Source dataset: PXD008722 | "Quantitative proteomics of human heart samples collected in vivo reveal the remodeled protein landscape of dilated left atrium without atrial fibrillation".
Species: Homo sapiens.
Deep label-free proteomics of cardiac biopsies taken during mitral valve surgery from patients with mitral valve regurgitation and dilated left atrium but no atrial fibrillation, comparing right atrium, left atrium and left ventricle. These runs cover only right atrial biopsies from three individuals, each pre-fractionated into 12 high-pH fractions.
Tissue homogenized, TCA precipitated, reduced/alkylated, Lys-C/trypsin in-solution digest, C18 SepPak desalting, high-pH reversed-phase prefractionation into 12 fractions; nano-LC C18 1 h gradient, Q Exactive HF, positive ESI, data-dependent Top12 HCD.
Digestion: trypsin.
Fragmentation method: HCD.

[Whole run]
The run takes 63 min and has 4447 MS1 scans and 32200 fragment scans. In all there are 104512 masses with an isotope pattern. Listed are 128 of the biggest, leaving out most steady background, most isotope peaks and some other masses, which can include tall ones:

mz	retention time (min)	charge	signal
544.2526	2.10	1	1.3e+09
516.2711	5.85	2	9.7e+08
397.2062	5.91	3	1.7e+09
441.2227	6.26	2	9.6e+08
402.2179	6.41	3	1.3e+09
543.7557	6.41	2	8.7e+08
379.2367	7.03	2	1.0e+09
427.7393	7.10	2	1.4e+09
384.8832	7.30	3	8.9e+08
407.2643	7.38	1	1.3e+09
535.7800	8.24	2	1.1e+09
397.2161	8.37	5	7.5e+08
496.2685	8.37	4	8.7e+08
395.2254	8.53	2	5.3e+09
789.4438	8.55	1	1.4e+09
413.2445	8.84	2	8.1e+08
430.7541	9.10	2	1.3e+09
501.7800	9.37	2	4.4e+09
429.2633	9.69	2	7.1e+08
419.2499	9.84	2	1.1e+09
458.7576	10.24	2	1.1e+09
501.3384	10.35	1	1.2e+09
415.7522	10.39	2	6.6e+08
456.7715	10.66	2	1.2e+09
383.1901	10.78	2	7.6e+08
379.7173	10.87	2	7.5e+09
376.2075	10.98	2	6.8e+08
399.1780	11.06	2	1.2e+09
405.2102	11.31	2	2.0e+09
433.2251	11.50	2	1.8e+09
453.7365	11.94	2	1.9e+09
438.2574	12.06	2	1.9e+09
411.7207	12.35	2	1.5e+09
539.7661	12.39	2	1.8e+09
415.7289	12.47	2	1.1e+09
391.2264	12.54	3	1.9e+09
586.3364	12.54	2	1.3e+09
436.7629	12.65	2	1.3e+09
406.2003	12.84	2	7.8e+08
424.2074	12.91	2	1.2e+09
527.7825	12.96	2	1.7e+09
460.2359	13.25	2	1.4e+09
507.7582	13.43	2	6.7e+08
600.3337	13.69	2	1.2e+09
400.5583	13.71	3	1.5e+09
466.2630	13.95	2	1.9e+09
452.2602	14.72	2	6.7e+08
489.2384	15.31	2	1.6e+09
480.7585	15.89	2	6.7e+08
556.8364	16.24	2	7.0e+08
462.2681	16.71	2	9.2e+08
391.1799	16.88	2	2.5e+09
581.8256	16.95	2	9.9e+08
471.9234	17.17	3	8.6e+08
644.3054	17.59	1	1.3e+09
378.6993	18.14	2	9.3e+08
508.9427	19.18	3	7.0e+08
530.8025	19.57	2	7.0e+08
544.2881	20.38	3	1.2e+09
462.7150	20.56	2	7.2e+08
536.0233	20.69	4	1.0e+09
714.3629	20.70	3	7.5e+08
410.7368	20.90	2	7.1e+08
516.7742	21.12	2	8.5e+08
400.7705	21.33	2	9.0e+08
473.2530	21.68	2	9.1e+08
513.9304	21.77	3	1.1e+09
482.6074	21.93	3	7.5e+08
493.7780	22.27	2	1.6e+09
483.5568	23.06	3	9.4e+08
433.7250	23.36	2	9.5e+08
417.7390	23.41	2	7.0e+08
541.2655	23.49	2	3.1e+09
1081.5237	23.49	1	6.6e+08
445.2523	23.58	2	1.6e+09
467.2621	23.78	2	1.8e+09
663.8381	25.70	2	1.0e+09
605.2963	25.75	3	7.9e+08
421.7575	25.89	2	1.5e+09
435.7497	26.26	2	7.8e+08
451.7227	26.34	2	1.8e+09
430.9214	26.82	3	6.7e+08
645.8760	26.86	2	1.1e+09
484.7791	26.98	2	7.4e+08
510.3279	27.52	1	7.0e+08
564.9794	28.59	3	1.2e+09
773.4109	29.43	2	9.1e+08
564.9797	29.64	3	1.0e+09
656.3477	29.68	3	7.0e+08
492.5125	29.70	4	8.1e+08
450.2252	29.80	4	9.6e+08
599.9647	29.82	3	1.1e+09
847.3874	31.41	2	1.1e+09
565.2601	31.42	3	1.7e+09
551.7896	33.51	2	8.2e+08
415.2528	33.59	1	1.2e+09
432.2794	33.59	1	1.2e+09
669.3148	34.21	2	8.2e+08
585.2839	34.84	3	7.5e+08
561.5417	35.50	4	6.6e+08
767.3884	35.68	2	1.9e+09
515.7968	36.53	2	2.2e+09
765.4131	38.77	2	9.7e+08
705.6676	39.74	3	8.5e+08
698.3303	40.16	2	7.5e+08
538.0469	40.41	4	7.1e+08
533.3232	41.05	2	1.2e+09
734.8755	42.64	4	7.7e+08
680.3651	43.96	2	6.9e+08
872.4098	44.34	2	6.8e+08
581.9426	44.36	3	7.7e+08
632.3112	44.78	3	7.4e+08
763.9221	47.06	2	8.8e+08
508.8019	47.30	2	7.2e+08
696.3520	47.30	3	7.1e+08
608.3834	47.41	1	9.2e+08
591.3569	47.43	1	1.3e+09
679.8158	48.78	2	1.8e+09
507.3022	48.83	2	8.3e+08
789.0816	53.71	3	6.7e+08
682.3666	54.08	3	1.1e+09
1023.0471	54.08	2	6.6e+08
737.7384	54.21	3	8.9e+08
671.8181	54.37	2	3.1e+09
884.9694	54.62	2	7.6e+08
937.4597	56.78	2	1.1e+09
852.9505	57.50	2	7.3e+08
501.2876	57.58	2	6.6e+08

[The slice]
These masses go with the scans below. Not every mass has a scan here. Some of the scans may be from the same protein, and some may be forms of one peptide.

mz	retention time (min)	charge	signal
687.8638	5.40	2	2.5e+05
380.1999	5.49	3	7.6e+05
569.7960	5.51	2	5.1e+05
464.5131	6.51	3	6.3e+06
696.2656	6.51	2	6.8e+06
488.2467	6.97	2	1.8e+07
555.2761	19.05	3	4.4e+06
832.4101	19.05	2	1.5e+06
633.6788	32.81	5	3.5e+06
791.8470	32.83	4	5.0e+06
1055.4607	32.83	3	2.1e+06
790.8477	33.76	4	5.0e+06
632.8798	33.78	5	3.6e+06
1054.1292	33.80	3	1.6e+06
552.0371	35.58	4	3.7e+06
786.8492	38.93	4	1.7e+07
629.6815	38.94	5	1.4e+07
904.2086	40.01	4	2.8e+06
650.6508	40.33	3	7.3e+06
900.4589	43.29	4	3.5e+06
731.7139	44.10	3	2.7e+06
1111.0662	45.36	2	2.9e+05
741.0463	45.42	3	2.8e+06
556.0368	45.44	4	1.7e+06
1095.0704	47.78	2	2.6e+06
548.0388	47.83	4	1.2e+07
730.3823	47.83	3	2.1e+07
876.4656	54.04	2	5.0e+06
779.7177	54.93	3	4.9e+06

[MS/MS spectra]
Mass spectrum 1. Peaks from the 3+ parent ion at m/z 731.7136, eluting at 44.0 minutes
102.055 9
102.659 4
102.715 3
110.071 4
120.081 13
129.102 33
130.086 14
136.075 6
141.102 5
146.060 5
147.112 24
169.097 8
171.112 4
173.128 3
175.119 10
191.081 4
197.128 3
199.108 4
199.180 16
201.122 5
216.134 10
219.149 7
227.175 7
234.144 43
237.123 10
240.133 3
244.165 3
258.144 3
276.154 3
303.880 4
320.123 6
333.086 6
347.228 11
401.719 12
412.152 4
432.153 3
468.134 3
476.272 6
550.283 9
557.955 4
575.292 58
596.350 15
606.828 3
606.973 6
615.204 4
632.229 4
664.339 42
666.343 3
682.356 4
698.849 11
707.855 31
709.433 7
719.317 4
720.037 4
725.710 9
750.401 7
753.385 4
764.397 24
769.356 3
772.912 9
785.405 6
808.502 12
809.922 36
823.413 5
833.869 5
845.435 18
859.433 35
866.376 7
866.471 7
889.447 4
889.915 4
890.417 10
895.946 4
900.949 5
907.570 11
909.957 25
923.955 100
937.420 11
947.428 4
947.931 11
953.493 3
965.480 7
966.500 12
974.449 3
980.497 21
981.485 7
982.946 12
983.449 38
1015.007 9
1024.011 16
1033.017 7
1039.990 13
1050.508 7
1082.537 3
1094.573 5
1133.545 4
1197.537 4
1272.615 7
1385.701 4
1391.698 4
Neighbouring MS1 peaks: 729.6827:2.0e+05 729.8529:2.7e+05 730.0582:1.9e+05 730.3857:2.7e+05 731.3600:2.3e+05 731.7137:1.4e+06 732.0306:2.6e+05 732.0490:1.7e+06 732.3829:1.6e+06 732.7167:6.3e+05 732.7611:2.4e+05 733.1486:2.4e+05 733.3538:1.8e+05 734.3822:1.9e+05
Annotated peaks: y1 at 147.11, y2 at 234.14, y3 at 347.23, y4 at 476.27, y5 at 666.34, y8 at 981.49, y9 at 1094.57, y12 at 1391.70, y14^2 at 809.92, y16^2 at 895.95, b5 at 575.29, b7^2 at 401.72, b10^2 at 550.28, b11^2 at 606.83, b12^2 at 664.34, b13^2 at 707.86, b14^2 at 764.40, b15^2 at 859.43, b16^2 at 923.96, b17^2 at 980.50, b18^2 at 1024.01, y1-H2O at 129.10, y1-NH3 at 130.09, y2-H2O at 216.13, y17-NH3^2 at 965.48, b7-NH3 at 785.41, b9-NH3 at 953.49, b10-NH3 at 1082.54, b13-H2O^2 at 698.85, b18-H2O^2 at 1015.01, a2 at 219.15, parent-H2O^3 at 725.71, int(PA-CO) at 141.10, int(PA) at 169.10, int(SL-CO) at 173.13, int(SL) at 201.12, int(W[+3.9949]E) at 320.12, imm(E) at 102.06, imm(F) at 120.08
Call: FVRGDARPAEIDSLW[+3.9949]EISK 90%

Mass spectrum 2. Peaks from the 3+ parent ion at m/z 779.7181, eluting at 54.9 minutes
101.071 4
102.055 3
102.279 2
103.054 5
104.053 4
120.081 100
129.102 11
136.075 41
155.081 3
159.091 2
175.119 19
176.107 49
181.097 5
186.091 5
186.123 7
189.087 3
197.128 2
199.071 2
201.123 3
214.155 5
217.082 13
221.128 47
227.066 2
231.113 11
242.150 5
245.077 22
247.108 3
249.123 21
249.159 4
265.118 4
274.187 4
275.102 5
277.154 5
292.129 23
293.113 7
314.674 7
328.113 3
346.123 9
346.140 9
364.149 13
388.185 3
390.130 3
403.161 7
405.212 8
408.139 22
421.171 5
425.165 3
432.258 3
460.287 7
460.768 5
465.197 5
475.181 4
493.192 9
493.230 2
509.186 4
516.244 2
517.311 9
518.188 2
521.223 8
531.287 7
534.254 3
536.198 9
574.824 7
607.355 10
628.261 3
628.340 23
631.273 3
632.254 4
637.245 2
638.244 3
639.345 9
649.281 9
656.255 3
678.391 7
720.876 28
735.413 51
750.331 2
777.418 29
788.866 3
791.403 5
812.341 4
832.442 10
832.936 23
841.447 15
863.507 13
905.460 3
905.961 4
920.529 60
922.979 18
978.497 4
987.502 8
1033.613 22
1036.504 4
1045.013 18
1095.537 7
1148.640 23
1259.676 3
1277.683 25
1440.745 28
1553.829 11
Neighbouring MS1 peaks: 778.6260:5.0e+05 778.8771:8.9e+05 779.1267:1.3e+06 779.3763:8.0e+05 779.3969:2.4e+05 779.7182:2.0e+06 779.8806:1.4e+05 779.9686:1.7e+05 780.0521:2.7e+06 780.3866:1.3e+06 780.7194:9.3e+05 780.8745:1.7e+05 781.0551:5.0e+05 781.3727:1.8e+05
Annotated peaks: y1 at 175.12, y2 at 274.19, y4 at 460.29, y5 at 607.36, y6 at 678.39, y7 at 735.41, y8 at 863.51, y8^2 at 432.26, y9 at 920.53, y9^2 at 460.77, y10 at 1033.61, y10^2 at 517.31, y11 at 1148.64, y11^2 at 574.82, y12 at 1277.68, y12^2 at 639.35, y13 at 1440.75, y13^2 at 720.88, y14 at 1553.83, y14^2 at 777.42, y15^2 at 841.45, y16^2 at 922.98, y17^2 at 987.50, y18^2 at 1045.01, y19^2 at 1095.54, b2 at 249.12, b3 at 364.15, b4 at 493.19, b5 at 656.26, y12-H2O at 1259.68, y15-H2O^2 at 832.44, y15-NH3^2 at 832.94, y17-H2O^2 at 978.50, y18-NH3^2 at 1036.50, b2-H2O at 231.11, b3-H2O at 346.14, b4-H2O at 475.18, b5-H2O at 638.24, a2 at 221.13, a4 at 465.20, a5 at 628.26, int(GK) at 186.12, int(TD-CO) at 189.09, int(TD-H2O) at 199.07, int(QL-CO) at 214.16, int(TD) at 217.08, int(DE-H2O) at 227.07, int(QL) at 242.15, int(DE) at 245.08, int(LY-CO) at 249.16, int(EY-CO) at 265.12, int(EY-H2O) at 275.10, int(LY) at 277.15, int(YQ) at 292.13, int(EY) at 293.11, int(TDE-H2O) at 328.11, int(TDE) at 346.12, int(DEY-H2O) at 390.13, int(EYQ-H2O) at 403.16, int(YQL) at 405.21, int(DEY) at 408.14, int(EYQ) at 421.17, int(TDEY) at 509.19, int(LYED) at 521.22, int(EYQL) at 534.25, int(DEYQ) at 536.20, imm(Q) at 101.07, imm(E) at 102.06, imm(F) at 120.08, imm(Y) at 136.08
Call: FTDEYQLYEDIGKGAFSVVR 99%

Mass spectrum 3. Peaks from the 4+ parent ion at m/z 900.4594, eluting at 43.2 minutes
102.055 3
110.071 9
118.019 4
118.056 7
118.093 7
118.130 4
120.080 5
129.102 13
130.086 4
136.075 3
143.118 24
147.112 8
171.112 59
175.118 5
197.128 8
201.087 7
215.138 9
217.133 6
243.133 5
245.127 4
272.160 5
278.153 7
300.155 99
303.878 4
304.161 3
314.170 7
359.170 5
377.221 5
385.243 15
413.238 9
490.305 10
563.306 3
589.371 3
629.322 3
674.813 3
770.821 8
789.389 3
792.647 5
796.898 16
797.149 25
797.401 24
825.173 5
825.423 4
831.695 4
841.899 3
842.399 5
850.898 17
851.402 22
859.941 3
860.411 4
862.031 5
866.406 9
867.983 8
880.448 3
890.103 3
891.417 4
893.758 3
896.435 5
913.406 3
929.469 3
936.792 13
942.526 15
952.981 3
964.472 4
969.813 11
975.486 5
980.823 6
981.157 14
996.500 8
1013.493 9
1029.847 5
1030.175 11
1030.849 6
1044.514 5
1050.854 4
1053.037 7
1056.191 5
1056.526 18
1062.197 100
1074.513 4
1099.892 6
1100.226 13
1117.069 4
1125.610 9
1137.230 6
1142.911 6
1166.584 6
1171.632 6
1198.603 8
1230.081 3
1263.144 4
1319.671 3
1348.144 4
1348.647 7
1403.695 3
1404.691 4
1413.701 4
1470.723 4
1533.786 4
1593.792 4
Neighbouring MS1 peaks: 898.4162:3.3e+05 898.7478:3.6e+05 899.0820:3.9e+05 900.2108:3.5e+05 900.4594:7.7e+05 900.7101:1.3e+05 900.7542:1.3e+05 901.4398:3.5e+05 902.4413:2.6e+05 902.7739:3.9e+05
Annotated peaks: y1 at 147.11, y2 at 278.15, y3 at 377.22, y4 at 490.31, y5 at 589.37, y10 at 1125.61, y10^2 at 563.31, y15^2 at 896.44, y16^2 at 952.98, y17^2 at 996.50, y18^2 at 1053.04, y19^2 at 1117.07, y20^2 at 1198.60, y22^2 at 1319.67, y24^2 at 1413.70, y25^2 at 1470.72, y25^3 at 980.82, y26^3 at 1029.85, y27^3 at 1062.20, y28^3 at 1099.89, y28^4 at 825.17, y29^3 at 1142.91, y30^3 at 1166.58, b2 at 171.11, b3 at 300.16, b4 at 413.24, y1-H2O at 129.10, y1-NH3 at 130.09, a2 at 143.12, a3 at 272.16, a4 at 385.24, int(AE) at 201.09, int(EI-CO) at 215.14, int(PF-CO) at 217.13, int(EI) at 243.13, int(PF) at 245.13, int(AEI) at 314.17, int(PFN) at 359.17, imm(E) at 102.06, imm(H) at 110.07, imm(F) at 120.08, imm(Y) at 136.08, y28^4 M+1 at 825.42, y25^3 M+1 at 981.16, y26^3 M+1 at 1030.18, y28^3 M+1 at 1100.23
Call: VAEIPFNSTNKYQLSIHEREDSPQSHVLVMK selected as M+2 95%

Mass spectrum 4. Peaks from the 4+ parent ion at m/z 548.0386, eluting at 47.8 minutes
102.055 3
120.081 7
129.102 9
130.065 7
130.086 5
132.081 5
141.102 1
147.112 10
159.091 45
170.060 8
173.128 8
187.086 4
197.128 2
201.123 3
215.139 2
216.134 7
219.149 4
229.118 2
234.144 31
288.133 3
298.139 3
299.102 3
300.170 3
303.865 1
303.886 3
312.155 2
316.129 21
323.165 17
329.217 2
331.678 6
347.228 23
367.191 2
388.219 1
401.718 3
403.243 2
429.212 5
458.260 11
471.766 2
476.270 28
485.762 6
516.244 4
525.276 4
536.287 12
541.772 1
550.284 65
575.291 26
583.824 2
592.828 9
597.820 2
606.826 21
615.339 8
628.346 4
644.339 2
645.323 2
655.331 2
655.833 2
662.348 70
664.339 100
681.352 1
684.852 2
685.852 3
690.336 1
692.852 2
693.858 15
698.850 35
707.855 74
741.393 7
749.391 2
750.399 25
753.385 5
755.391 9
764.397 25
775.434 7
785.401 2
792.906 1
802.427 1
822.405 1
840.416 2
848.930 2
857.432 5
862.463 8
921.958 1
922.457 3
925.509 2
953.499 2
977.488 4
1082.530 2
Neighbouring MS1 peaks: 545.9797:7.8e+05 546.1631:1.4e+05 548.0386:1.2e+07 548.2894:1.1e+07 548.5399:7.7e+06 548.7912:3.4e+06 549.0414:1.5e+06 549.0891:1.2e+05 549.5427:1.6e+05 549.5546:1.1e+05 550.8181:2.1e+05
Relative to scan 1, the neutral mass is about 3.99 Da lighter. Recurring here: scan 1's b11^2, b12^2, b13^2, b14^2, y1, y2, y3 and y4. Shifted by that mass, divided by the ion's charge: scan 1's b15^2 to 857.43, b16^2 to 921.96, y5 to 662.35, y8 to 977.49.
Annotated peaks: y1 at 147.11, y2 at 234.14, y3 at 347.23, y4 at 476.27, y5 at 662.35, y5^2 at 331.68, y6 at 775.43, y6^2 at 388.22, y7 at 862.46, y8 at 977.49, y18^3 at 681.35, b3 at 403.24, b5 at 575.29, b7 at 802.43, b7^2 at 401.72, b9^2 at 485.76, b10^2 at 550.28, b10^3 at 367.19, b11^2 at 606.83, b12^2 at 664.34, b13^2 at 707.86, b14^2 at 764.40, b15^2 at 857.43, b16^2 at 921.96, y1-H2O at 129.10, y1-NH3 at 130.09, y2-H2O at 216.13, y3-H2O at 329.22, y4-H2O at 458.26, y5-H2O at 644.34, y5-NH3 at 645.32, y5-NH3^2 at 323.17, b7-NH3 at 785.40, b9-NH3 at 953.50, b10-NH3 at 1082.53, b10-NH3^2 at 541.77, b11-H2O^2 at 597.82, b12-H2O^2 at 655.33, b13-H2O^2 at 698.85, b14-H2O^2 at 755.39, b15-NH3^2 at 848.93, a2 at 219.15, int(SL-CO) at 173.13, int(SL) at 201.12, int(ID) at 229.12, int(WE-CO) at 288.13, int(PAE) at 298.14, int(LW) at 300.17, int(WE) at 316.13, int(LWE) at 429.21, int(SLWE) at 516.24, imm(E) at 102.06, imm(F) at 120.08, imm(W) at 159.09, b12-H2O^2 M+1 at 655.83
Call: FVRGDARPAEIDSLWEISK 99%

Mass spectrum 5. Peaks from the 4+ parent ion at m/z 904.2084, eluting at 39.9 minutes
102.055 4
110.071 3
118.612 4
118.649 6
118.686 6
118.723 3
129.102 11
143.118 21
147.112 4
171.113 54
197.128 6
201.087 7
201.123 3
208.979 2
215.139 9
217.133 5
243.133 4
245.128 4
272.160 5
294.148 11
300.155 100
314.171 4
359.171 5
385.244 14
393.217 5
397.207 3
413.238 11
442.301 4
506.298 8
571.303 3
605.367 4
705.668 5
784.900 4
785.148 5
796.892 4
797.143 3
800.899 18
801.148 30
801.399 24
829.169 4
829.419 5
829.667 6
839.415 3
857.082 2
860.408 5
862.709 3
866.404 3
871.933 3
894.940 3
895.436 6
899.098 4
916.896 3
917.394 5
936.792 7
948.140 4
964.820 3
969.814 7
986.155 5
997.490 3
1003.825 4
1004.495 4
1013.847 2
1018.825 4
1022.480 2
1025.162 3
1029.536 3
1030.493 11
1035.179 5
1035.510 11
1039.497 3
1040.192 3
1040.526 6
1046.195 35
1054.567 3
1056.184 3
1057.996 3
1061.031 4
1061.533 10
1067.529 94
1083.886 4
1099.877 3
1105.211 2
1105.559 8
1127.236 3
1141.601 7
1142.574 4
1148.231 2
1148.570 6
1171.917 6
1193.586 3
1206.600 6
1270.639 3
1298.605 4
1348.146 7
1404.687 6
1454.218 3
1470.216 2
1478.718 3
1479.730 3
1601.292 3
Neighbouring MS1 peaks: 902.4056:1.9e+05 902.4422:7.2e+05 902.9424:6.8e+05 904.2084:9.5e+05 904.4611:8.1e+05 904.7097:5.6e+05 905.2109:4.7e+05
Annotated peaks: y1 at 147.11, y2 at 294.15, y3 at 393.22, y4 at 506.30, y5 at 605.37, y9 at 1054.57, y10 at 1141.60, y10^2 at 571.30, y17^2 at 1004.50, y18^2 at 1061.03, y20^2 at 1206.60, y21^2 at 1270.64, y24^3 at 948.14, y25^2 at 1478.72, y25^3 at 986.16, y26^3 at 1035.18, y27^3 at 1067.53, y28^4 at 829.17, y29^3 at 1148.23, y30^3 at 1171.92, b2 at 171.11, b3 at 300.16, b4 at 413.24, y1-H2O at 129.10, y4-CH4SO at 442.30, y15-H2O^2 at 895.44, y25-NH3^2 at 1470.22, b19-H2O^2 at 1105.56, a2 at 143.12, a3 at 272.16, a4 at 385.24, int(AE) at 201.09, int(LS) at 201.12, int(EI-CO) at 215.14, int(PF-CO) at 217.13, int(EI) at 243.13, int(PF) at 245.13, int(AEI) at 314.17, int(PFN) at 359.17, imm(E) at 102.06, imm(H) at 110.07, y28^4 M+1 at 829.42, y28^4 M+2 at 829.67, y26^3 M+1 at 1035.51, y18^2 M+1 at 1061.53, y29^3 M+1 at 1148.57
Call: VAEIPFNSTNKYQLSIHEREDSPQSHVLVM[+15.9949]K selected as M+1 98%

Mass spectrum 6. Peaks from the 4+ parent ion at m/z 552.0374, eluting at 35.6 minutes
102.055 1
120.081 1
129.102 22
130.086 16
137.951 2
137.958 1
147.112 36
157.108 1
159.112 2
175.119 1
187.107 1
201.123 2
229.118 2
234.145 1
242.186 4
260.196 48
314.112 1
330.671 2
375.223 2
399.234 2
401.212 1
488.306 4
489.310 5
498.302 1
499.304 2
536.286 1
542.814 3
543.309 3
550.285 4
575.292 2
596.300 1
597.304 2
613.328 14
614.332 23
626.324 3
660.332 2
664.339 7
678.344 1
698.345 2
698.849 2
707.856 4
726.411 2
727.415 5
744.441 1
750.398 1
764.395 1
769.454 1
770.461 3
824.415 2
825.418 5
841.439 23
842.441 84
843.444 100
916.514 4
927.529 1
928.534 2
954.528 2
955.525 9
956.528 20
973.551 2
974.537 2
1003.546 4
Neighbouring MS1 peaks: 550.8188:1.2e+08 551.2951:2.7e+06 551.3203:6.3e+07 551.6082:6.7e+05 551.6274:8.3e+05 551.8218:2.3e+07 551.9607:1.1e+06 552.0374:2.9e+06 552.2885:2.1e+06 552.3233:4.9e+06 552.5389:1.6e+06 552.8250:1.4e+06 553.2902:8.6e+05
Annotated peaks: y1 at 147.11, y2 at 234.15, y5 at 678.34, b5 at 575.29, b10^2 at 550.29, b12^2 at 664.34, b13^2 at 707.86, b14^2 at 764.40, y1-H2O at 129.10, y1-NH3 at 130.09, y5-H2O at 660.33, y5-H2O^2 at 330.67, b13-H2O^2 at 698.85, imm(E) at 102.06, imm(F) at 120.08
Call: FVRGDARPAEIDSLW[+15.9949]EISK 40% / none of these 60%

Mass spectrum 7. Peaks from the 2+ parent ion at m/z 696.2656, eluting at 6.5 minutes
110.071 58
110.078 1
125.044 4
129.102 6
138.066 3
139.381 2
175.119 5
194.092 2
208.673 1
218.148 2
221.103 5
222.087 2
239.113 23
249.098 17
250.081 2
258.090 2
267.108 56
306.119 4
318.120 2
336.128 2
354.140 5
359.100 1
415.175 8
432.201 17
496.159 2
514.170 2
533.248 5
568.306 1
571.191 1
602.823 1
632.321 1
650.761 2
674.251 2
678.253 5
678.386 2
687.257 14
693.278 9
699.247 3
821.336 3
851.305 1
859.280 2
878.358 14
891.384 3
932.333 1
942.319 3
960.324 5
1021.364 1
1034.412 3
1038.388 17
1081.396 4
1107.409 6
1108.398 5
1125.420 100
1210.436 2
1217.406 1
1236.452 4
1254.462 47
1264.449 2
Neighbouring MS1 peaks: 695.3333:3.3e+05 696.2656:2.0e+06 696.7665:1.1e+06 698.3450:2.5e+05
Annotated peaks: y1 at 175.12, y3 at 432.20, y4 at 533.25, y5 at 693.28, y6 at 821.34, y7 at 878.36, y8 at 1038.39, y9 at 1125.42, y10 at 1254.46, b2 at 267.11, b3 at 354.14, b4 at 514.17, b5 at 571.19, b6 at 699.25, b7 at 859.28, b8 at 960.32, b10 at 1217.41, y2-NH3 at 318.12, y3-NH3 at 415.18, y8-NH3 at 1021.36, y9-H2O at 1107.41, y9-NH3 at 1108.40, y10-H2O at 1236.45, b2-H2O at 249.10, b3-H2O at 336.13, b4-H2O at 496.16, b8-H2O at 942.32, a2 at 239.11, a8 at 932.33, parent-H2O^2 at 687.26, int(PC[+57.0215]) at 258.09, imm(H) at 110.07
Call: HESC[+57.0215]GQC[+57.0215]TPC[+57.0215]R 99%

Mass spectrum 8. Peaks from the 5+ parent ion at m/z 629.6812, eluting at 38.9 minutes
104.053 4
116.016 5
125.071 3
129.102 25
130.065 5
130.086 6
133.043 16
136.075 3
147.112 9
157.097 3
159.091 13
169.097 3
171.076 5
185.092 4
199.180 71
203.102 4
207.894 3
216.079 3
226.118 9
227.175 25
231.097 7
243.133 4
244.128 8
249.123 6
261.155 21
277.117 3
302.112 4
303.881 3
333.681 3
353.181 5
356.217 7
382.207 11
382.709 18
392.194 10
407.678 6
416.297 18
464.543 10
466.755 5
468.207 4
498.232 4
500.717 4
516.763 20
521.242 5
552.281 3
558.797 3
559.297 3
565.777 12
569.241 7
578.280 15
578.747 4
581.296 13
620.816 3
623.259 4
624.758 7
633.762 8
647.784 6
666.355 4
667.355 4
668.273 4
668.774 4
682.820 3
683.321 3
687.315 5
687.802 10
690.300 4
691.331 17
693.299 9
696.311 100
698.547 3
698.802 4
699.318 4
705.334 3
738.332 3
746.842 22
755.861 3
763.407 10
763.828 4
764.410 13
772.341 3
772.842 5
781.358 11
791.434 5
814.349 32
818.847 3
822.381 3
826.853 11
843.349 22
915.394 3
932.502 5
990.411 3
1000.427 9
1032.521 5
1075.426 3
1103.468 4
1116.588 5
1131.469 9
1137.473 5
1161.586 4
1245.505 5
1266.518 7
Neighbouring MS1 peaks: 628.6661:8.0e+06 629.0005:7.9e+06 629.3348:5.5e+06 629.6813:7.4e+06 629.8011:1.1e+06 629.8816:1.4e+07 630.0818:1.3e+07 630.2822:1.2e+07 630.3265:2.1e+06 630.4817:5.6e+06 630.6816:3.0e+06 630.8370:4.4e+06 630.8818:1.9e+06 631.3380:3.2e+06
Annotated peaks: y1 at 147.11, y2 at 261.16, y3 at 392.19, y4 at 578.28, y5 at 693.30, y10^2 at 647.78, y11^2 at 696.31, y11^3 at 464.54, b2 at 227.18, b3 at 356.22, b5 at 666.36, b11^2 at 682.82, b12^2 at 746.84, b12^3 at 498.23, b13^2 at 826.85, y1-H2O at 129.10, y1-NH3 at 130.09, y2-NH3 at 244.13, y11-H2O^2 at 687.32, y11-NH3^2 at 687.80, y16-H2O^2 at 990.41, b9-NH3^2 at 565.78, b12-NH3^2 at 738.33, a2 at 199.18, int(GV) at 157.10, int(IE) at 243.13, int(EF-CO) at 249.12, int(EF) at 277.12, int(DW) at 302.11, int(PC[+57.0215]REGV) at 699.32, imm(M) at 104.05, imm(C(cam)) at 133.04, imm(Y) at 136.08, imm(W) at 159.09, b11^2 M+1 at 683.32
Call: LIEFYKHESC[+57.0215]GQC[+57.0215]TPC[+57.0215]REGVDWMNK 99%

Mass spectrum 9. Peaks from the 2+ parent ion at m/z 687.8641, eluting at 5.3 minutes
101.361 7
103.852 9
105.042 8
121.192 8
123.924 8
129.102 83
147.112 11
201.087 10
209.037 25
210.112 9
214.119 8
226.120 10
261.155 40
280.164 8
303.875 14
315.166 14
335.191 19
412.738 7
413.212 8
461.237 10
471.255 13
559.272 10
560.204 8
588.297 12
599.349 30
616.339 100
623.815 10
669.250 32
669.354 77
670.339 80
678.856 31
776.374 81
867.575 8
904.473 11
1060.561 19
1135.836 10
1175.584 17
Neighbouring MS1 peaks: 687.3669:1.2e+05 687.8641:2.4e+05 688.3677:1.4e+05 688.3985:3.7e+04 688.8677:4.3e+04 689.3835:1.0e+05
Annotated peaks: y1 at 147.11, y3 at 335.19, y7 at 776.37, y8 at 904.47, y10 at 1060.56, y11 at 1175.58, y11^2 at 588.30, y12^2 at 623.82, b3 at 315.17, b5 at 471.26, b6 at 599.35, b8^2 at 412.74, y1-H2O at 129.10, parent-H2O^2 at 678.86
Call: KADGVKPQTN[+0.9840]STK 75% / KADGVKPQ[+0.9840]TNSTK 20%

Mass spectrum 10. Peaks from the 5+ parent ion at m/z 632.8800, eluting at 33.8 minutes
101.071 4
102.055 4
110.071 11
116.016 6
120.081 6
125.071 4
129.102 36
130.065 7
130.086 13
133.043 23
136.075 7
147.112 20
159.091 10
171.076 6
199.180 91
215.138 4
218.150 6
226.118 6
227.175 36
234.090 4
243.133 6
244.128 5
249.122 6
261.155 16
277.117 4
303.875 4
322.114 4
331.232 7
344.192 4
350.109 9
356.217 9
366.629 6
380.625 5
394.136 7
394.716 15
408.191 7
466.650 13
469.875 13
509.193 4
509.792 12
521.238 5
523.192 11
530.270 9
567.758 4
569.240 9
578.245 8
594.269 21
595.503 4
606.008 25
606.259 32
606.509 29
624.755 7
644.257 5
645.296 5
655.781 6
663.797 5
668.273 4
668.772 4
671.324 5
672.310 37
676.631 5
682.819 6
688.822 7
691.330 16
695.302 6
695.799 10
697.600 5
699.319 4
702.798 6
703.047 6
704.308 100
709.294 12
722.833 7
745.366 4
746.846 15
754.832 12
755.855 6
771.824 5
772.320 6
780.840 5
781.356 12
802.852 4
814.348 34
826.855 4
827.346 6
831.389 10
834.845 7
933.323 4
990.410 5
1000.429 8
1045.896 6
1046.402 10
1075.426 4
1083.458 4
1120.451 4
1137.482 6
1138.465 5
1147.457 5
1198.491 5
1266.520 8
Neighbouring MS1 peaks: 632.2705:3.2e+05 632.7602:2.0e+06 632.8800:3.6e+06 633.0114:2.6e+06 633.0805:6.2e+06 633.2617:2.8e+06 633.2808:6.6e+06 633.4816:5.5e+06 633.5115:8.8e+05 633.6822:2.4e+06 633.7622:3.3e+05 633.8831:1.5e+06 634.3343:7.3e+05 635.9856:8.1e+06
Compared with scan 8, the neutral mass is about 15.99 Da heavier. The peaks in common include that scan's b2, b3, b11^2, b12^2, b13^2, y1 and y2. Shifted by that mass, divided by the ion's charge: scan 8's y3 to 408.19, y4 to 594.27, y5 to 709.29, y10^2 to 655.78, y11^2 to 704.31.
Annotated peaks: y1 at 147.11, y2 at 261.16, y3 at 408.19, y4 at 594.27, y5 at 709.29, y10^2 at 655.78, y11^2 at 704.31, y11^3 at 469.88, y12^2 at 754.83, y13^2 at 834.85, b2 at 227.18, b3 at 356.22, b11^2 at 682.82, b12^2 at 746.85, b13^2 at 826.86, y1-H2O at 129.10, y1-NH3 at 130.09, y2-NH3 at 244.13, y3-CH4SO at 344.19, y4-CH4SO at 530.27, y11-CH4SO^2 at 672.31, y11-H2O^2 at 695.30, y11-NH3^2 at 695.80, y12-CH4SO^2 at 722.83, y13-CH4SO^2 at 802.85, b10-H2O^2 at 645.30, a2 at 199.18, int(IE-CO) at 215.14, int(IE) at 243.13, int(EF-CO) at 249.12, int(EF) at 277.12, int(PC[+57.0215]REGV) at 699.32, imm(Q) at 101.07, imm(E) at 102.06, imm(H) at 110.07, imm(F) at 120.08, imm(C(cam)) at 133.04, imm(Y) at 136.08, imm(W) at 159.09
Call: LIEFYKHESC[+57.0215]GQC[+57.0215]TPC[+57.0215]REGVDWM[+15.9949]NK 99%

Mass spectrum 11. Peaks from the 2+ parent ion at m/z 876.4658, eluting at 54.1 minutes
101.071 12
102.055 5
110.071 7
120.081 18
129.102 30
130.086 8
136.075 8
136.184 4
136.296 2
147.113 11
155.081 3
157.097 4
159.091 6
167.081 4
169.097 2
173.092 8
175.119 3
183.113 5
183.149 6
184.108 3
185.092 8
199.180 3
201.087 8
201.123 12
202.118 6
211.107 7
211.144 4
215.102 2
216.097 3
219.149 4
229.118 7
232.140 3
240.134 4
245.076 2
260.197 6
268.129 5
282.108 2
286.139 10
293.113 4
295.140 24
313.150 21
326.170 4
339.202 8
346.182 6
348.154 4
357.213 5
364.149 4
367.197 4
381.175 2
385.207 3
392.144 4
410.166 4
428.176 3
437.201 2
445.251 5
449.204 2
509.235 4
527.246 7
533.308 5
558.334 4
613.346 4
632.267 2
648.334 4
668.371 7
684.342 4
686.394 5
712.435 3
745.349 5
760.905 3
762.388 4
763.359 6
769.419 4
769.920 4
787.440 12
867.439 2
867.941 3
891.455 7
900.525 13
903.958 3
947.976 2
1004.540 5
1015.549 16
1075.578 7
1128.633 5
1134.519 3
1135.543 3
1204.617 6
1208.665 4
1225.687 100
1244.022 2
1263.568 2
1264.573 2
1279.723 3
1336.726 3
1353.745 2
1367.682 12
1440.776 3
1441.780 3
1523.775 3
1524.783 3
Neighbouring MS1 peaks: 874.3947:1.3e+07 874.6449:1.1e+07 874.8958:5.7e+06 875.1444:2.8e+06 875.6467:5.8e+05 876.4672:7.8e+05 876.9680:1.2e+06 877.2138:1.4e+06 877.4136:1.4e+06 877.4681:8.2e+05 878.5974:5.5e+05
Annotated peaks: y1 at 175.12, y2 at 232.14, y3 at 346.18, y4 at 445.25, y5 at 558.33, y6 at 686.39, y7 at 787.44, y8 at 900.53, y9 at 1015.55, y10 at 1128.63, y11 at 1225.69, y11^2 at 613.35, y12 at 1353.75, y13 at 1440.78, y14^2 at 769.42, b2 at 215.10, b5 at 527.25, y11-NH3 at 1208.67, y12-NH3 at 1336.73, y12-H2O^2 at 668.37, y14-NH3^2 at 760.91, b4-H2O at 381.18, b5-H2O at 509.24, int(PSQ-H2O) at 295.14, int(PSQ) at 313.15, int(PID) at 326.17, int(QPI) at 339.20, int(DPSQ) at 428.18, imm(Q) at 101.07, y14^2 M+1 at 769.92, y13 M+1 at 1441.78
Call: VDPSQPIDLTQLVNGR 99%
Probably co-isolated: EVGVYEALKDDSWLK, charge 2, m/z 876.45; its peaks: y1 at 147.11, b2 at 229.12, y2 at 260.20, b3 at 286.14, b4 at 385.21, y4 at 533.31, y5 at 648.33, y6 at 763.36, y7 at 891.46, y8 at 1004.54, y9 at 1075.58, y10 at 1204.62, y11 at 1367.68, y13 at 1523.78

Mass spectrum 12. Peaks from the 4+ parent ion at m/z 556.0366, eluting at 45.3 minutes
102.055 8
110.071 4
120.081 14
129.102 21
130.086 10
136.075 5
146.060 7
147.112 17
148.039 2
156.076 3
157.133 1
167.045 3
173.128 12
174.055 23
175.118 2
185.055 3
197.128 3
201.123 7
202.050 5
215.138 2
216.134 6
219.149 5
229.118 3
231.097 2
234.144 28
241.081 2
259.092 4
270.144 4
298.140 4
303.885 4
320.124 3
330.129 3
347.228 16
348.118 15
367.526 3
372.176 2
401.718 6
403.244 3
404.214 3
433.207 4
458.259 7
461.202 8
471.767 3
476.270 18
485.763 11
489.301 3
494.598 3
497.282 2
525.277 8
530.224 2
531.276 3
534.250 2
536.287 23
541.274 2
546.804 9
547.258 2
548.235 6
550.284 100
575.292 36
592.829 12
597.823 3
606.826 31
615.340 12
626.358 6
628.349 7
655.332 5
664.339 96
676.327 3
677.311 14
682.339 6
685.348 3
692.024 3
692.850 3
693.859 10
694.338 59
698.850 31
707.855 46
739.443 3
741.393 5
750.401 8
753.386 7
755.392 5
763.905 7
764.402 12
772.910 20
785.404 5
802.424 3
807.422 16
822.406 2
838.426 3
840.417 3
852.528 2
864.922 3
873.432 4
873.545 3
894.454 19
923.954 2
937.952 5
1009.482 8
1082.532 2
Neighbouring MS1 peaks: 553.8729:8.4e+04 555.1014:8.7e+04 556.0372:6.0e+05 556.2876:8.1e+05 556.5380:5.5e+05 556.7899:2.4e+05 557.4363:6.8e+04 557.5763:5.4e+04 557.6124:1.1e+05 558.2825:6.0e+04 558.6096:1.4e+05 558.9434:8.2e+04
Against scan 4, this peptide measures about 31.99 Da heavier. Recurring here: scan 4's b11^2, b12^2, b13^2, b14^2, y1, y2, y3 and y4. Moved by the same mass, divided by the ion's charge: that scan's b15^2 to 873.43, b16^2 to 937.95, y5 to 694.34, y6 to 807.42, y6^2 to 404.21.
Annotated peaks: y1 at 147.11, y2 at 234.14, y3 at 347.23, y4 at 476.27, y5 at 694.34, y6 at 807.42, y6^2 at 404.21, y7 at 894.45, y8 at 1009.48, y18^3 at 692.02, b3 at 403.24, b5 at 575.29, b7 at 802.42, b7^2 at 401.72, b9^2 at 485.76, b10^2 at 550.28, b11^2 at 606.83, b12^2 at 664.34, b13^2 at 707.86, b14^2 at 764.40, b15^2 at 873.43, b16^2 at 937.95, y1-H2O at 129.10, y1-NH3 at 130.09, y2-H2O at 216.13, y4-H2O at 458.26, y5-H2O at 676.33, y5-NH3 at 677.31, b7-NH3 at 785.40, b10-NH3 at 1082.53, b10-H2O^2 at 541.27, b11-H2O^2 at 597.82, b12-H2O^2 at 655.33, b13-H2O^2 at 698.85, b14-H2O^2 at 755.39, b15-NH3^2 at 864.92, a2 at 219.15, int(SL-CO) at 173.13, int(SL) at 201.12, int(ID) at 229.12, int(PAE) at 298.14, int(W[+31.9898]E-CO) at 320.12, int(W[+31.9898]E) at 348.12, int(LW[+31.9898]E) at 461.20, int(SLW[+31.9898]E) at 548.24, imm(E) at 102.06, imm(F) at 120.08
Call: FVRGDARPAEIDSLW[+31.9898]EISK 90%

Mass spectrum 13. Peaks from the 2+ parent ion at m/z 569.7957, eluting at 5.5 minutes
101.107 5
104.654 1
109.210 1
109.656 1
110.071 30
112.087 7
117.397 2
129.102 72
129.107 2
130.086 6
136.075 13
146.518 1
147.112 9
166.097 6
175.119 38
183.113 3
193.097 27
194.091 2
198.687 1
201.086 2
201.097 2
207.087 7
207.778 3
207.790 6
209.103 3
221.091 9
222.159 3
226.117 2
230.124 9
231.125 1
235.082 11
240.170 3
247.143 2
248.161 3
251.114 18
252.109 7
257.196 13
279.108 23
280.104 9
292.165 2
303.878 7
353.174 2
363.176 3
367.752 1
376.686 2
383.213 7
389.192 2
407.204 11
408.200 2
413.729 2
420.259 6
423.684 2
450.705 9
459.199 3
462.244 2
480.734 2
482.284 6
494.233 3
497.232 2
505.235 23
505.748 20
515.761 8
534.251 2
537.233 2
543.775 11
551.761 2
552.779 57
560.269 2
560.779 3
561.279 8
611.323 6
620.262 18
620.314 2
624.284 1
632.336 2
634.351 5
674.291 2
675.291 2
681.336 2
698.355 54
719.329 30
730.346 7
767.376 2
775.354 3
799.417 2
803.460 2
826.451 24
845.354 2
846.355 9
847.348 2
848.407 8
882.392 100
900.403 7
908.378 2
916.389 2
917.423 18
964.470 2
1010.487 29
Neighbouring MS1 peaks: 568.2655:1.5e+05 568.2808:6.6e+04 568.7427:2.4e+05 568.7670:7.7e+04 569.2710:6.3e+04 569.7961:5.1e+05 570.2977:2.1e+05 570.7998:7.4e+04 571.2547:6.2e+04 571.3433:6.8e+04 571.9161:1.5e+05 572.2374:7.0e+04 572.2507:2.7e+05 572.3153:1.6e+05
Annotated peaks: y1 at 175.12, y4 at 505.24, y5 at 620.26, y6 at 719.33, y7 at 882.39, y8 at 1010.49, y8^2 at 505.75, b2 at 257.20, b3 at 420.26, b5 at 634.35, b8 at 964.47, y8-NH3^2 at 497.23, b2-NH3 at 240.17, a1 at 101.11, parent-NH3^2 at 561.28, imm(R-NH3) at 112.09, imm(Y) at 136.08
Call: KKYVDQSDR 99%
Probably co-isolated: GYAGNHC[+57.0215]ETK, charge 2, m/z 568.74; its peaks: y1 at 147.11, b2 at 221.09, y2 at 248.16, y4 at 537.23, y5 at 674.29, y7 at 845.35, y8 at 916.39

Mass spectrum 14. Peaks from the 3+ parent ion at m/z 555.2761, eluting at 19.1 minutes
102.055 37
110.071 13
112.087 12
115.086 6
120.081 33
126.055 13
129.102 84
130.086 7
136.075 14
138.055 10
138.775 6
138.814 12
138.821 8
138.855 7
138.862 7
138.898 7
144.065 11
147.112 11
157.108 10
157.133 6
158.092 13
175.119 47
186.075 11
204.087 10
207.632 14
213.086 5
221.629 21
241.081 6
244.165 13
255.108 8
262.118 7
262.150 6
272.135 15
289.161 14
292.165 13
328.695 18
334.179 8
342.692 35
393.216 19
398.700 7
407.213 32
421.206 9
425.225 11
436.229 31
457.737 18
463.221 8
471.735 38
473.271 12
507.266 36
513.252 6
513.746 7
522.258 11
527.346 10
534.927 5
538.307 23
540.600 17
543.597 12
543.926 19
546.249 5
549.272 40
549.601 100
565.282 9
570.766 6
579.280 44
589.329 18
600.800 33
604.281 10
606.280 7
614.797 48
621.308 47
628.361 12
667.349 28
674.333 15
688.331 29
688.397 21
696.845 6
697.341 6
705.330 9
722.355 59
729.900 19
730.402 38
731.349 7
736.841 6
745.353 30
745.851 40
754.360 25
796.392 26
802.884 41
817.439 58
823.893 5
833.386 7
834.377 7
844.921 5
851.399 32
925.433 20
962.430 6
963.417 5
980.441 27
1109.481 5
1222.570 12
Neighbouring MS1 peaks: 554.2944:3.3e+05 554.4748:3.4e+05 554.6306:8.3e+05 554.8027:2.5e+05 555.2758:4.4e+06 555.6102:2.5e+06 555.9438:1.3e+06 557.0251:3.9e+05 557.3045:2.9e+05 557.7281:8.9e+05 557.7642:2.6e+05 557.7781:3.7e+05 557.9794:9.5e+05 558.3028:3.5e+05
Annotated peaks: y1 at 175.12, y2 at 289.16, y3 at 436.23, y4 at 507.27, y5 at 621.31, y6 at 722.36, y7 at 851.40, y8 at 980.44, y9 at 1109.48, y10 at 1222.57, y12^2 at 754.36, b2^2 at 157.11, b3^2 at 221.63, b5^2 at 342.69, b6^2 at 407.21, b7^2 at 471.74, b8^2 at 522.26, b9^2 at 579.28, b10^2 at 614.80, b11^2 at 688.33, b12^2 at 745.35, y1-NH3 at 158.09, y2-NH3 at 272.14, y5-NH3 at 604.28, y6-NH3 at 705.33, y7-H2O at 833.39, y7-NH3 at 834.38, y8-H2O at 962.43, y8-NH3 at 963.42, y12-NH3^2 at 745.85, b3-NH3 at 425.23, b4-NH3 at 538.31, b5-NH3 at 667.35, b5-NH3^2 at 334.18, b6-NH3 at 796.39, b6-NH3^2 at 398.70, b7-NH3 at 925.43, b7-NH3^2 at 463.22, b8-H2O^2 at 513.25, b8-NH3^2 at 513.75, b9-NH3^2 at 570.77, b10-NH3^2 at 606.28, b12-NH3^2 at 736.84, parent-H2O^3 at 549.27, parent-NH3^3 at 549.60, int(FN) at 262.12, imm(E) at 102.06, imm(R-NH3) at 112.09, imm(F) at 120.08
Call: RRELEEETNAFNR 99%
Probably co-isolated: YKEVAELTR, charge 2, m/z 554.80; its peaks: b2 at 292.17, b3 at 421.21, y5 at 589.33, y6 at 688.40, y7 at 817.44

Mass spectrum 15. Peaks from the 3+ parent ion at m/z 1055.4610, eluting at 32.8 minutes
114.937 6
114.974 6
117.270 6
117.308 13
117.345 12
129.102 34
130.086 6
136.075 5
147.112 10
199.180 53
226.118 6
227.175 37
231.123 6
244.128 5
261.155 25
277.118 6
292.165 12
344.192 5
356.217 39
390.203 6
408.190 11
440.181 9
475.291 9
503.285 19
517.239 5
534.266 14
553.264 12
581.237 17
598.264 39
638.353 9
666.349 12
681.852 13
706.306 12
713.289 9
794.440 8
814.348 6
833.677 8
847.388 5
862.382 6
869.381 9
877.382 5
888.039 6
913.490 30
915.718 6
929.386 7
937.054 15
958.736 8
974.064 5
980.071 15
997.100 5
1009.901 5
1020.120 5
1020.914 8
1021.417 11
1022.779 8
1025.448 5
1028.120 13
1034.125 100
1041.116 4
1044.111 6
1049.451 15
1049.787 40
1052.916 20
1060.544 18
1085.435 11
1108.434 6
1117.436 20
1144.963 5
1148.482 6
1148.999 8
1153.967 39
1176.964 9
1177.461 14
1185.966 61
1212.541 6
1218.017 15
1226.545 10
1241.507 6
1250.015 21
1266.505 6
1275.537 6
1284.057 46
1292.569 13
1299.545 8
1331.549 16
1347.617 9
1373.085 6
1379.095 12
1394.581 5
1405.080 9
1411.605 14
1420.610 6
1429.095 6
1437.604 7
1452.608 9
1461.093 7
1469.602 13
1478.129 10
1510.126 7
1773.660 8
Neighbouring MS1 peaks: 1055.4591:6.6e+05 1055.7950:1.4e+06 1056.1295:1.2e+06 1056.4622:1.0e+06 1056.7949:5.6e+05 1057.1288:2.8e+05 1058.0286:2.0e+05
Relative to scan 10, the neutral mass is about 4.00 Da heavier. Recurring here: scan 10's b2, b3, y1, y2 and y3. Moved by the same mass, divided by the ion's charge: that scan's y4 to 598.26, y5 to 713.29, y11^2 to 706.31.
Annotated peaks: y1 at 147.11, y2 at 261.16, y3 at 408.19, y4 at 598.26, y5 at 713.29, y7 at 869.38, y11 at 1411.61, y11^2 at 706.31, y15^2 at 929.39, y17^2 at 1052.92, y18^2 at 1117.44, y19^2 at 1185.97, y20^2 at 1250.02, y21^2 at 1331.55, y22^2 at 1405.08, y22^3 at 937.05, y23^2 at 1469.60, y23^3 at 980.07, b2 at 227.18, b3 at 356.22, b4 at 503.29, b5 at 666.35, b6 at 794.44, b8 at 1060.54, b14^2 at 877.38, b20^2 at 1226.55, b21^2 at 1284.06, b22^2 at 1379.10, b23^2 at 1452.61, y1-H2O at 129.10, y1-NH3 at 130.09, y2-NH3 at 244.13, y3-CH4SO at 344.19, y4-CH4SO at 534.27, y4-NH3 at 581.24, y11-NH3 at 1394.58, y17-CH4SO^2 at 1020.91, y18-CH4SO^2 at 1085.44, y18-H2O^2 at 1108.43, y19-CH4SO^2 at 1153.97, y19-H2O^2 at 1176.96, y19-NH3^2 at 1177.46, y20-CH4SO^2 at 1218.02, y20-NH3^2 at 1241.51, y21-CH4SO^2 at 1299.55, y22-CH4SO^2 at 1373.09, y23-CH4SO^2 at 1437.60, y23-NH3^2 at 1461.09, b7-H2O at 913.49, b21-NH3^2 at 1275.54, a2 at 199.18, a4 at 475.29, a5 at 638.35, parent-CH4SO^3 at 1034.13, parent-H2O^3 at 1049.45, parent-NH3^3 at 1049.79, int(EF) at 277.12, int(YK) at 292.17, int(IEF) at 390.20, int(EFY) at 440.18, int(IEFY) at 553.26, imm(Y) at 136.08, y17-CH4SO^2 M+1 at 1021.42
Call: LIEFYKHESC[+57.0215]GQC[+57.0215]TPC[+57.0215]REGVDW[+3.9949]M[+15.9949]NK 90%

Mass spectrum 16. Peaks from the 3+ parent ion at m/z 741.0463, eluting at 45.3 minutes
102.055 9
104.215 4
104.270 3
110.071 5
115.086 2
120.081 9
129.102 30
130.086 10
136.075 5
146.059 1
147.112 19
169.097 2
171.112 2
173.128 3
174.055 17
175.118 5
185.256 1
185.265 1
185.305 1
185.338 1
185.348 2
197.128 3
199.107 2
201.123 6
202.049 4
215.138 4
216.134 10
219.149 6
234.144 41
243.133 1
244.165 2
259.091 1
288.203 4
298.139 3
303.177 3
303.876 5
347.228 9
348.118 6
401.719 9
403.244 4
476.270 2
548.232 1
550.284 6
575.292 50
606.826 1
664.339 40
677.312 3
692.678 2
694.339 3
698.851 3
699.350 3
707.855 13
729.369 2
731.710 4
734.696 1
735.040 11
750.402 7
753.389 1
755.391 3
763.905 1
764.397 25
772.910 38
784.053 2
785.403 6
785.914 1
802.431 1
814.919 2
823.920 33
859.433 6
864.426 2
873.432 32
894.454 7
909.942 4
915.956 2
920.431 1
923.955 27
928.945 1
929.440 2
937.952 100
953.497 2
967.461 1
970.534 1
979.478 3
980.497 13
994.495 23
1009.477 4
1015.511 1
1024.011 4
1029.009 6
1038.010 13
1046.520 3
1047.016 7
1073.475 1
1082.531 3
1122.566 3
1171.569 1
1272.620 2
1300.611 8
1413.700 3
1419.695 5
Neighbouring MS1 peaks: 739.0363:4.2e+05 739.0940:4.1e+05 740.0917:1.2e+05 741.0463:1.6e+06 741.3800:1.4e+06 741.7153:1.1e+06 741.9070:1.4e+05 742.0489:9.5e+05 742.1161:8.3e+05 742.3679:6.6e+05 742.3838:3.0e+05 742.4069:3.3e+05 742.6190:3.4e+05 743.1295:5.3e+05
Same neutral mass as scan 12, in a different charge state and at about the same time. Shared peaks include that scan's b16^2, y1, y2, y3, y4, y5, y7 and y8.
Annotated peaks: y1 at 147.11, y2 at 234.14, y3 at 347.23, y4 at 476.27, y5 at 694.34, y7 at 894.45, y8 at 1009.48, y9 at 1122.57, y12 at 1419.70, y14^2 at 823.92, y16^2 at 909.94, b3 at 403.24, b5 at 575.29, b7 at 802.43, b7^2 at 401.72, b10^2 at 550.28, b11^2 at 606.83, b12^2 at 664.34, b13^2 at 707.86, b14^2 at 764.40, b15^2 at 873.43, b16^2 at 937.95, b17^2 at 994.50, b18^2 at 1038.01, y1-H2O at 129.10, y1-NH3 at 130.09, y2-H2O at 216.13, y5-NH3 at 677.31, y14-H2O^2 at 814.92, y17-NH3^2 at 979.48, b7-NH3 at 785.40, b9-NH3 at 953.50, b10-NH3 at 1082.53, b13-H2O^2 at 698.85, b14-H2O^2 at 755.39, b15-H2O^2 at 864.43, b16-H2O^2 at 928.95, b16-NH3^2 at 929.44, b18-H2O^2 at 1029.01, a2 at 219.15, parent-H2O^3 at 735.04, int(PA) at 169.10, int(SL-CO) at 173.13, int(SL) at 201.12, int(EI-CO) at 215.14, int(EI) at 243.13, int(PAE) at 298.14, int(W[+31.9898]E) at 348.12, int(SLW[+31.9898]E) at 548.23, imm(E) at 102.06, imm(F) at 120.08, b13-H2O^2 M+1 at 699.35
Call: FVRGDARPAEIDSLW[+31.9898]EISK 90%

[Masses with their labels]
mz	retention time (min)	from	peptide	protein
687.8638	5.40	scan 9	KADGVKPQTN[+0.9840]STK (site uncertain)	CAMK2B
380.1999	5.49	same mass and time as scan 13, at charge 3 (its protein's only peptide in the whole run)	KKYVDQSDR	TMEM119 (rests on one peptide)
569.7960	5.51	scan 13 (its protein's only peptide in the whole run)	KKYVDQSDR	TMEM119 (rests on one peptide)
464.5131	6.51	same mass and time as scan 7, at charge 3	HESC[+57.0215]GQC[+57.0215]TPC[+57.0215]R	NDUFV1
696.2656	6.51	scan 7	HESC[+57.0215]GQC[+57.0215]TPC[+57.0215]R	NDUFV1
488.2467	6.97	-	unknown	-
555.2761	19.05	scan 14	RRELEEETNAFNR	SEPTIN8
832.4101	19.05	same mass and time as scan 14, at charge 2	RRELEEETNAFNR	SEPTIN8
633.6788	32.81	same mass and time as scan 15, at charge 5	LIEFYKHESC[+57.0215]GQC[+57.0215]TPC[+57.0215]REGVDW[+3.9949]M[+15.9949]NK	NDUFV1
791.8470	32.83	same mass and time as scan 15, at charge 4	LIEFYKHESC[+57.0215]GQC[+57.0215]TPC[+57.0215]REGVDW[+3.9949]M[+15.9949]NK	NDUFV1
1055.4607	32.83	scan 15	LIEFYKHESC[+57.0215]GQC[+57.0215]TPC[+57.0215]REGVDW[+3.9949]M[+15.9949]NK	NDUFV1
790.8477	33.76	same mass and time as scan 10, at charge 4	LIEFYKHESC[+57.0215]GQC[+57.0215]TPC[+57.0215]REGVDWM[+15.9949]NK	NDUFV1
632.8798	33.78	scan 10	LIEFYKHESC[+57.0215]GQC[+57.0215]TPC[+57.0215]REGVDWM[+15.9949]NK	NDUFV1
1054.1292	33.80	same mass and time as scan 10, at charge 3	LIEFYKHESC[+57.0215]GQC[+57.0215]TPC[+57.0215]REGVDWM[+15.9949]NK	NDUFV1
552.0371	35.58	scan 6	FVRGDARPAEIDSLW[+15.9949]EISK (only a guess)	NDUFV1, if the peptide is right
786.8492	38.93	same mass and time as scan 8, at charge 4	LIEFYKHESC[+57.0215]GQC[+57.0215]TPC[+57.0215]REGVDWMNK	NDUFV1
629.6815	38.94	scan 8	LIEFYKHESC[+57.0215]GQC[+57.0215]TPC[+57.0215]REGVDWMNK	NDUFV1
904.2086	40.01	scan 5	VAEIPFNSTNKYQLSIHEREDSPQSHVLVM[+15.9949]K selected as M+1	ATP1A2
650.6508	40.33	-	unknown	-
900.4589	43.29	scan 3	VAEIPFNSTNKYQLSIHEREDSPQSHVLVMK selected as M+2	ATP1A2
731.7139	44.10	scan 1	FVRGDARPAEIDSLW[+3.9949]EISK	NDUFV1
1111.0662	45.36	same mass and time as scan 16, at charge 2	FVRGDARPAEIDSLW[+31.9898]EISK	NDUFV1
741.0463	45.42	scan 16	FVRGDARPAEIDSLW[+31.9898]EISK	NDUFV1
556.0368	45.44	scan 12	FVRGDARPAEIDSLW[+31.9898]EISK	NDUFV1
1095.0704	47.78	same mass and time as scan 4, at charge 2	FVRGDARPAEIDSLWEISK	NDUFV1
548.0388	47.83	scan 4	FVRGDARPAEIDSLWEISK	NDUFV1
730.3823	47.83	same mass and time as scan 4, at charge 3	FVRGDARPAEIDSLWEISK	NDUFV1
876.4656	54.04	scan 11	VDPSQPIDLTQLVNGR	MRPL15
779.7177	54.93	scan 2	FTDEYQLYEDIGKGAFSVVR	CAMK2B

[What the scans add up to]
- Scans 1, 4, 7, 8, 10, 12, 15 and 16: 3 peptides of NADH dehydrogenase [ubiquinone] flavoprotein 1, mitochondrial (NDUFV1, P49821). These scans cover residues 370-394 and 399-417 of its 464 residues. Scan 6 may belong here too.
- Scans 2 and 9: 2 peptides of Calcium/calmodulin-dependent protein kinase type II subunit beta (CAMK2B, Q13554). These scans cover residues 10-29 and 348-360 of its 666 residues.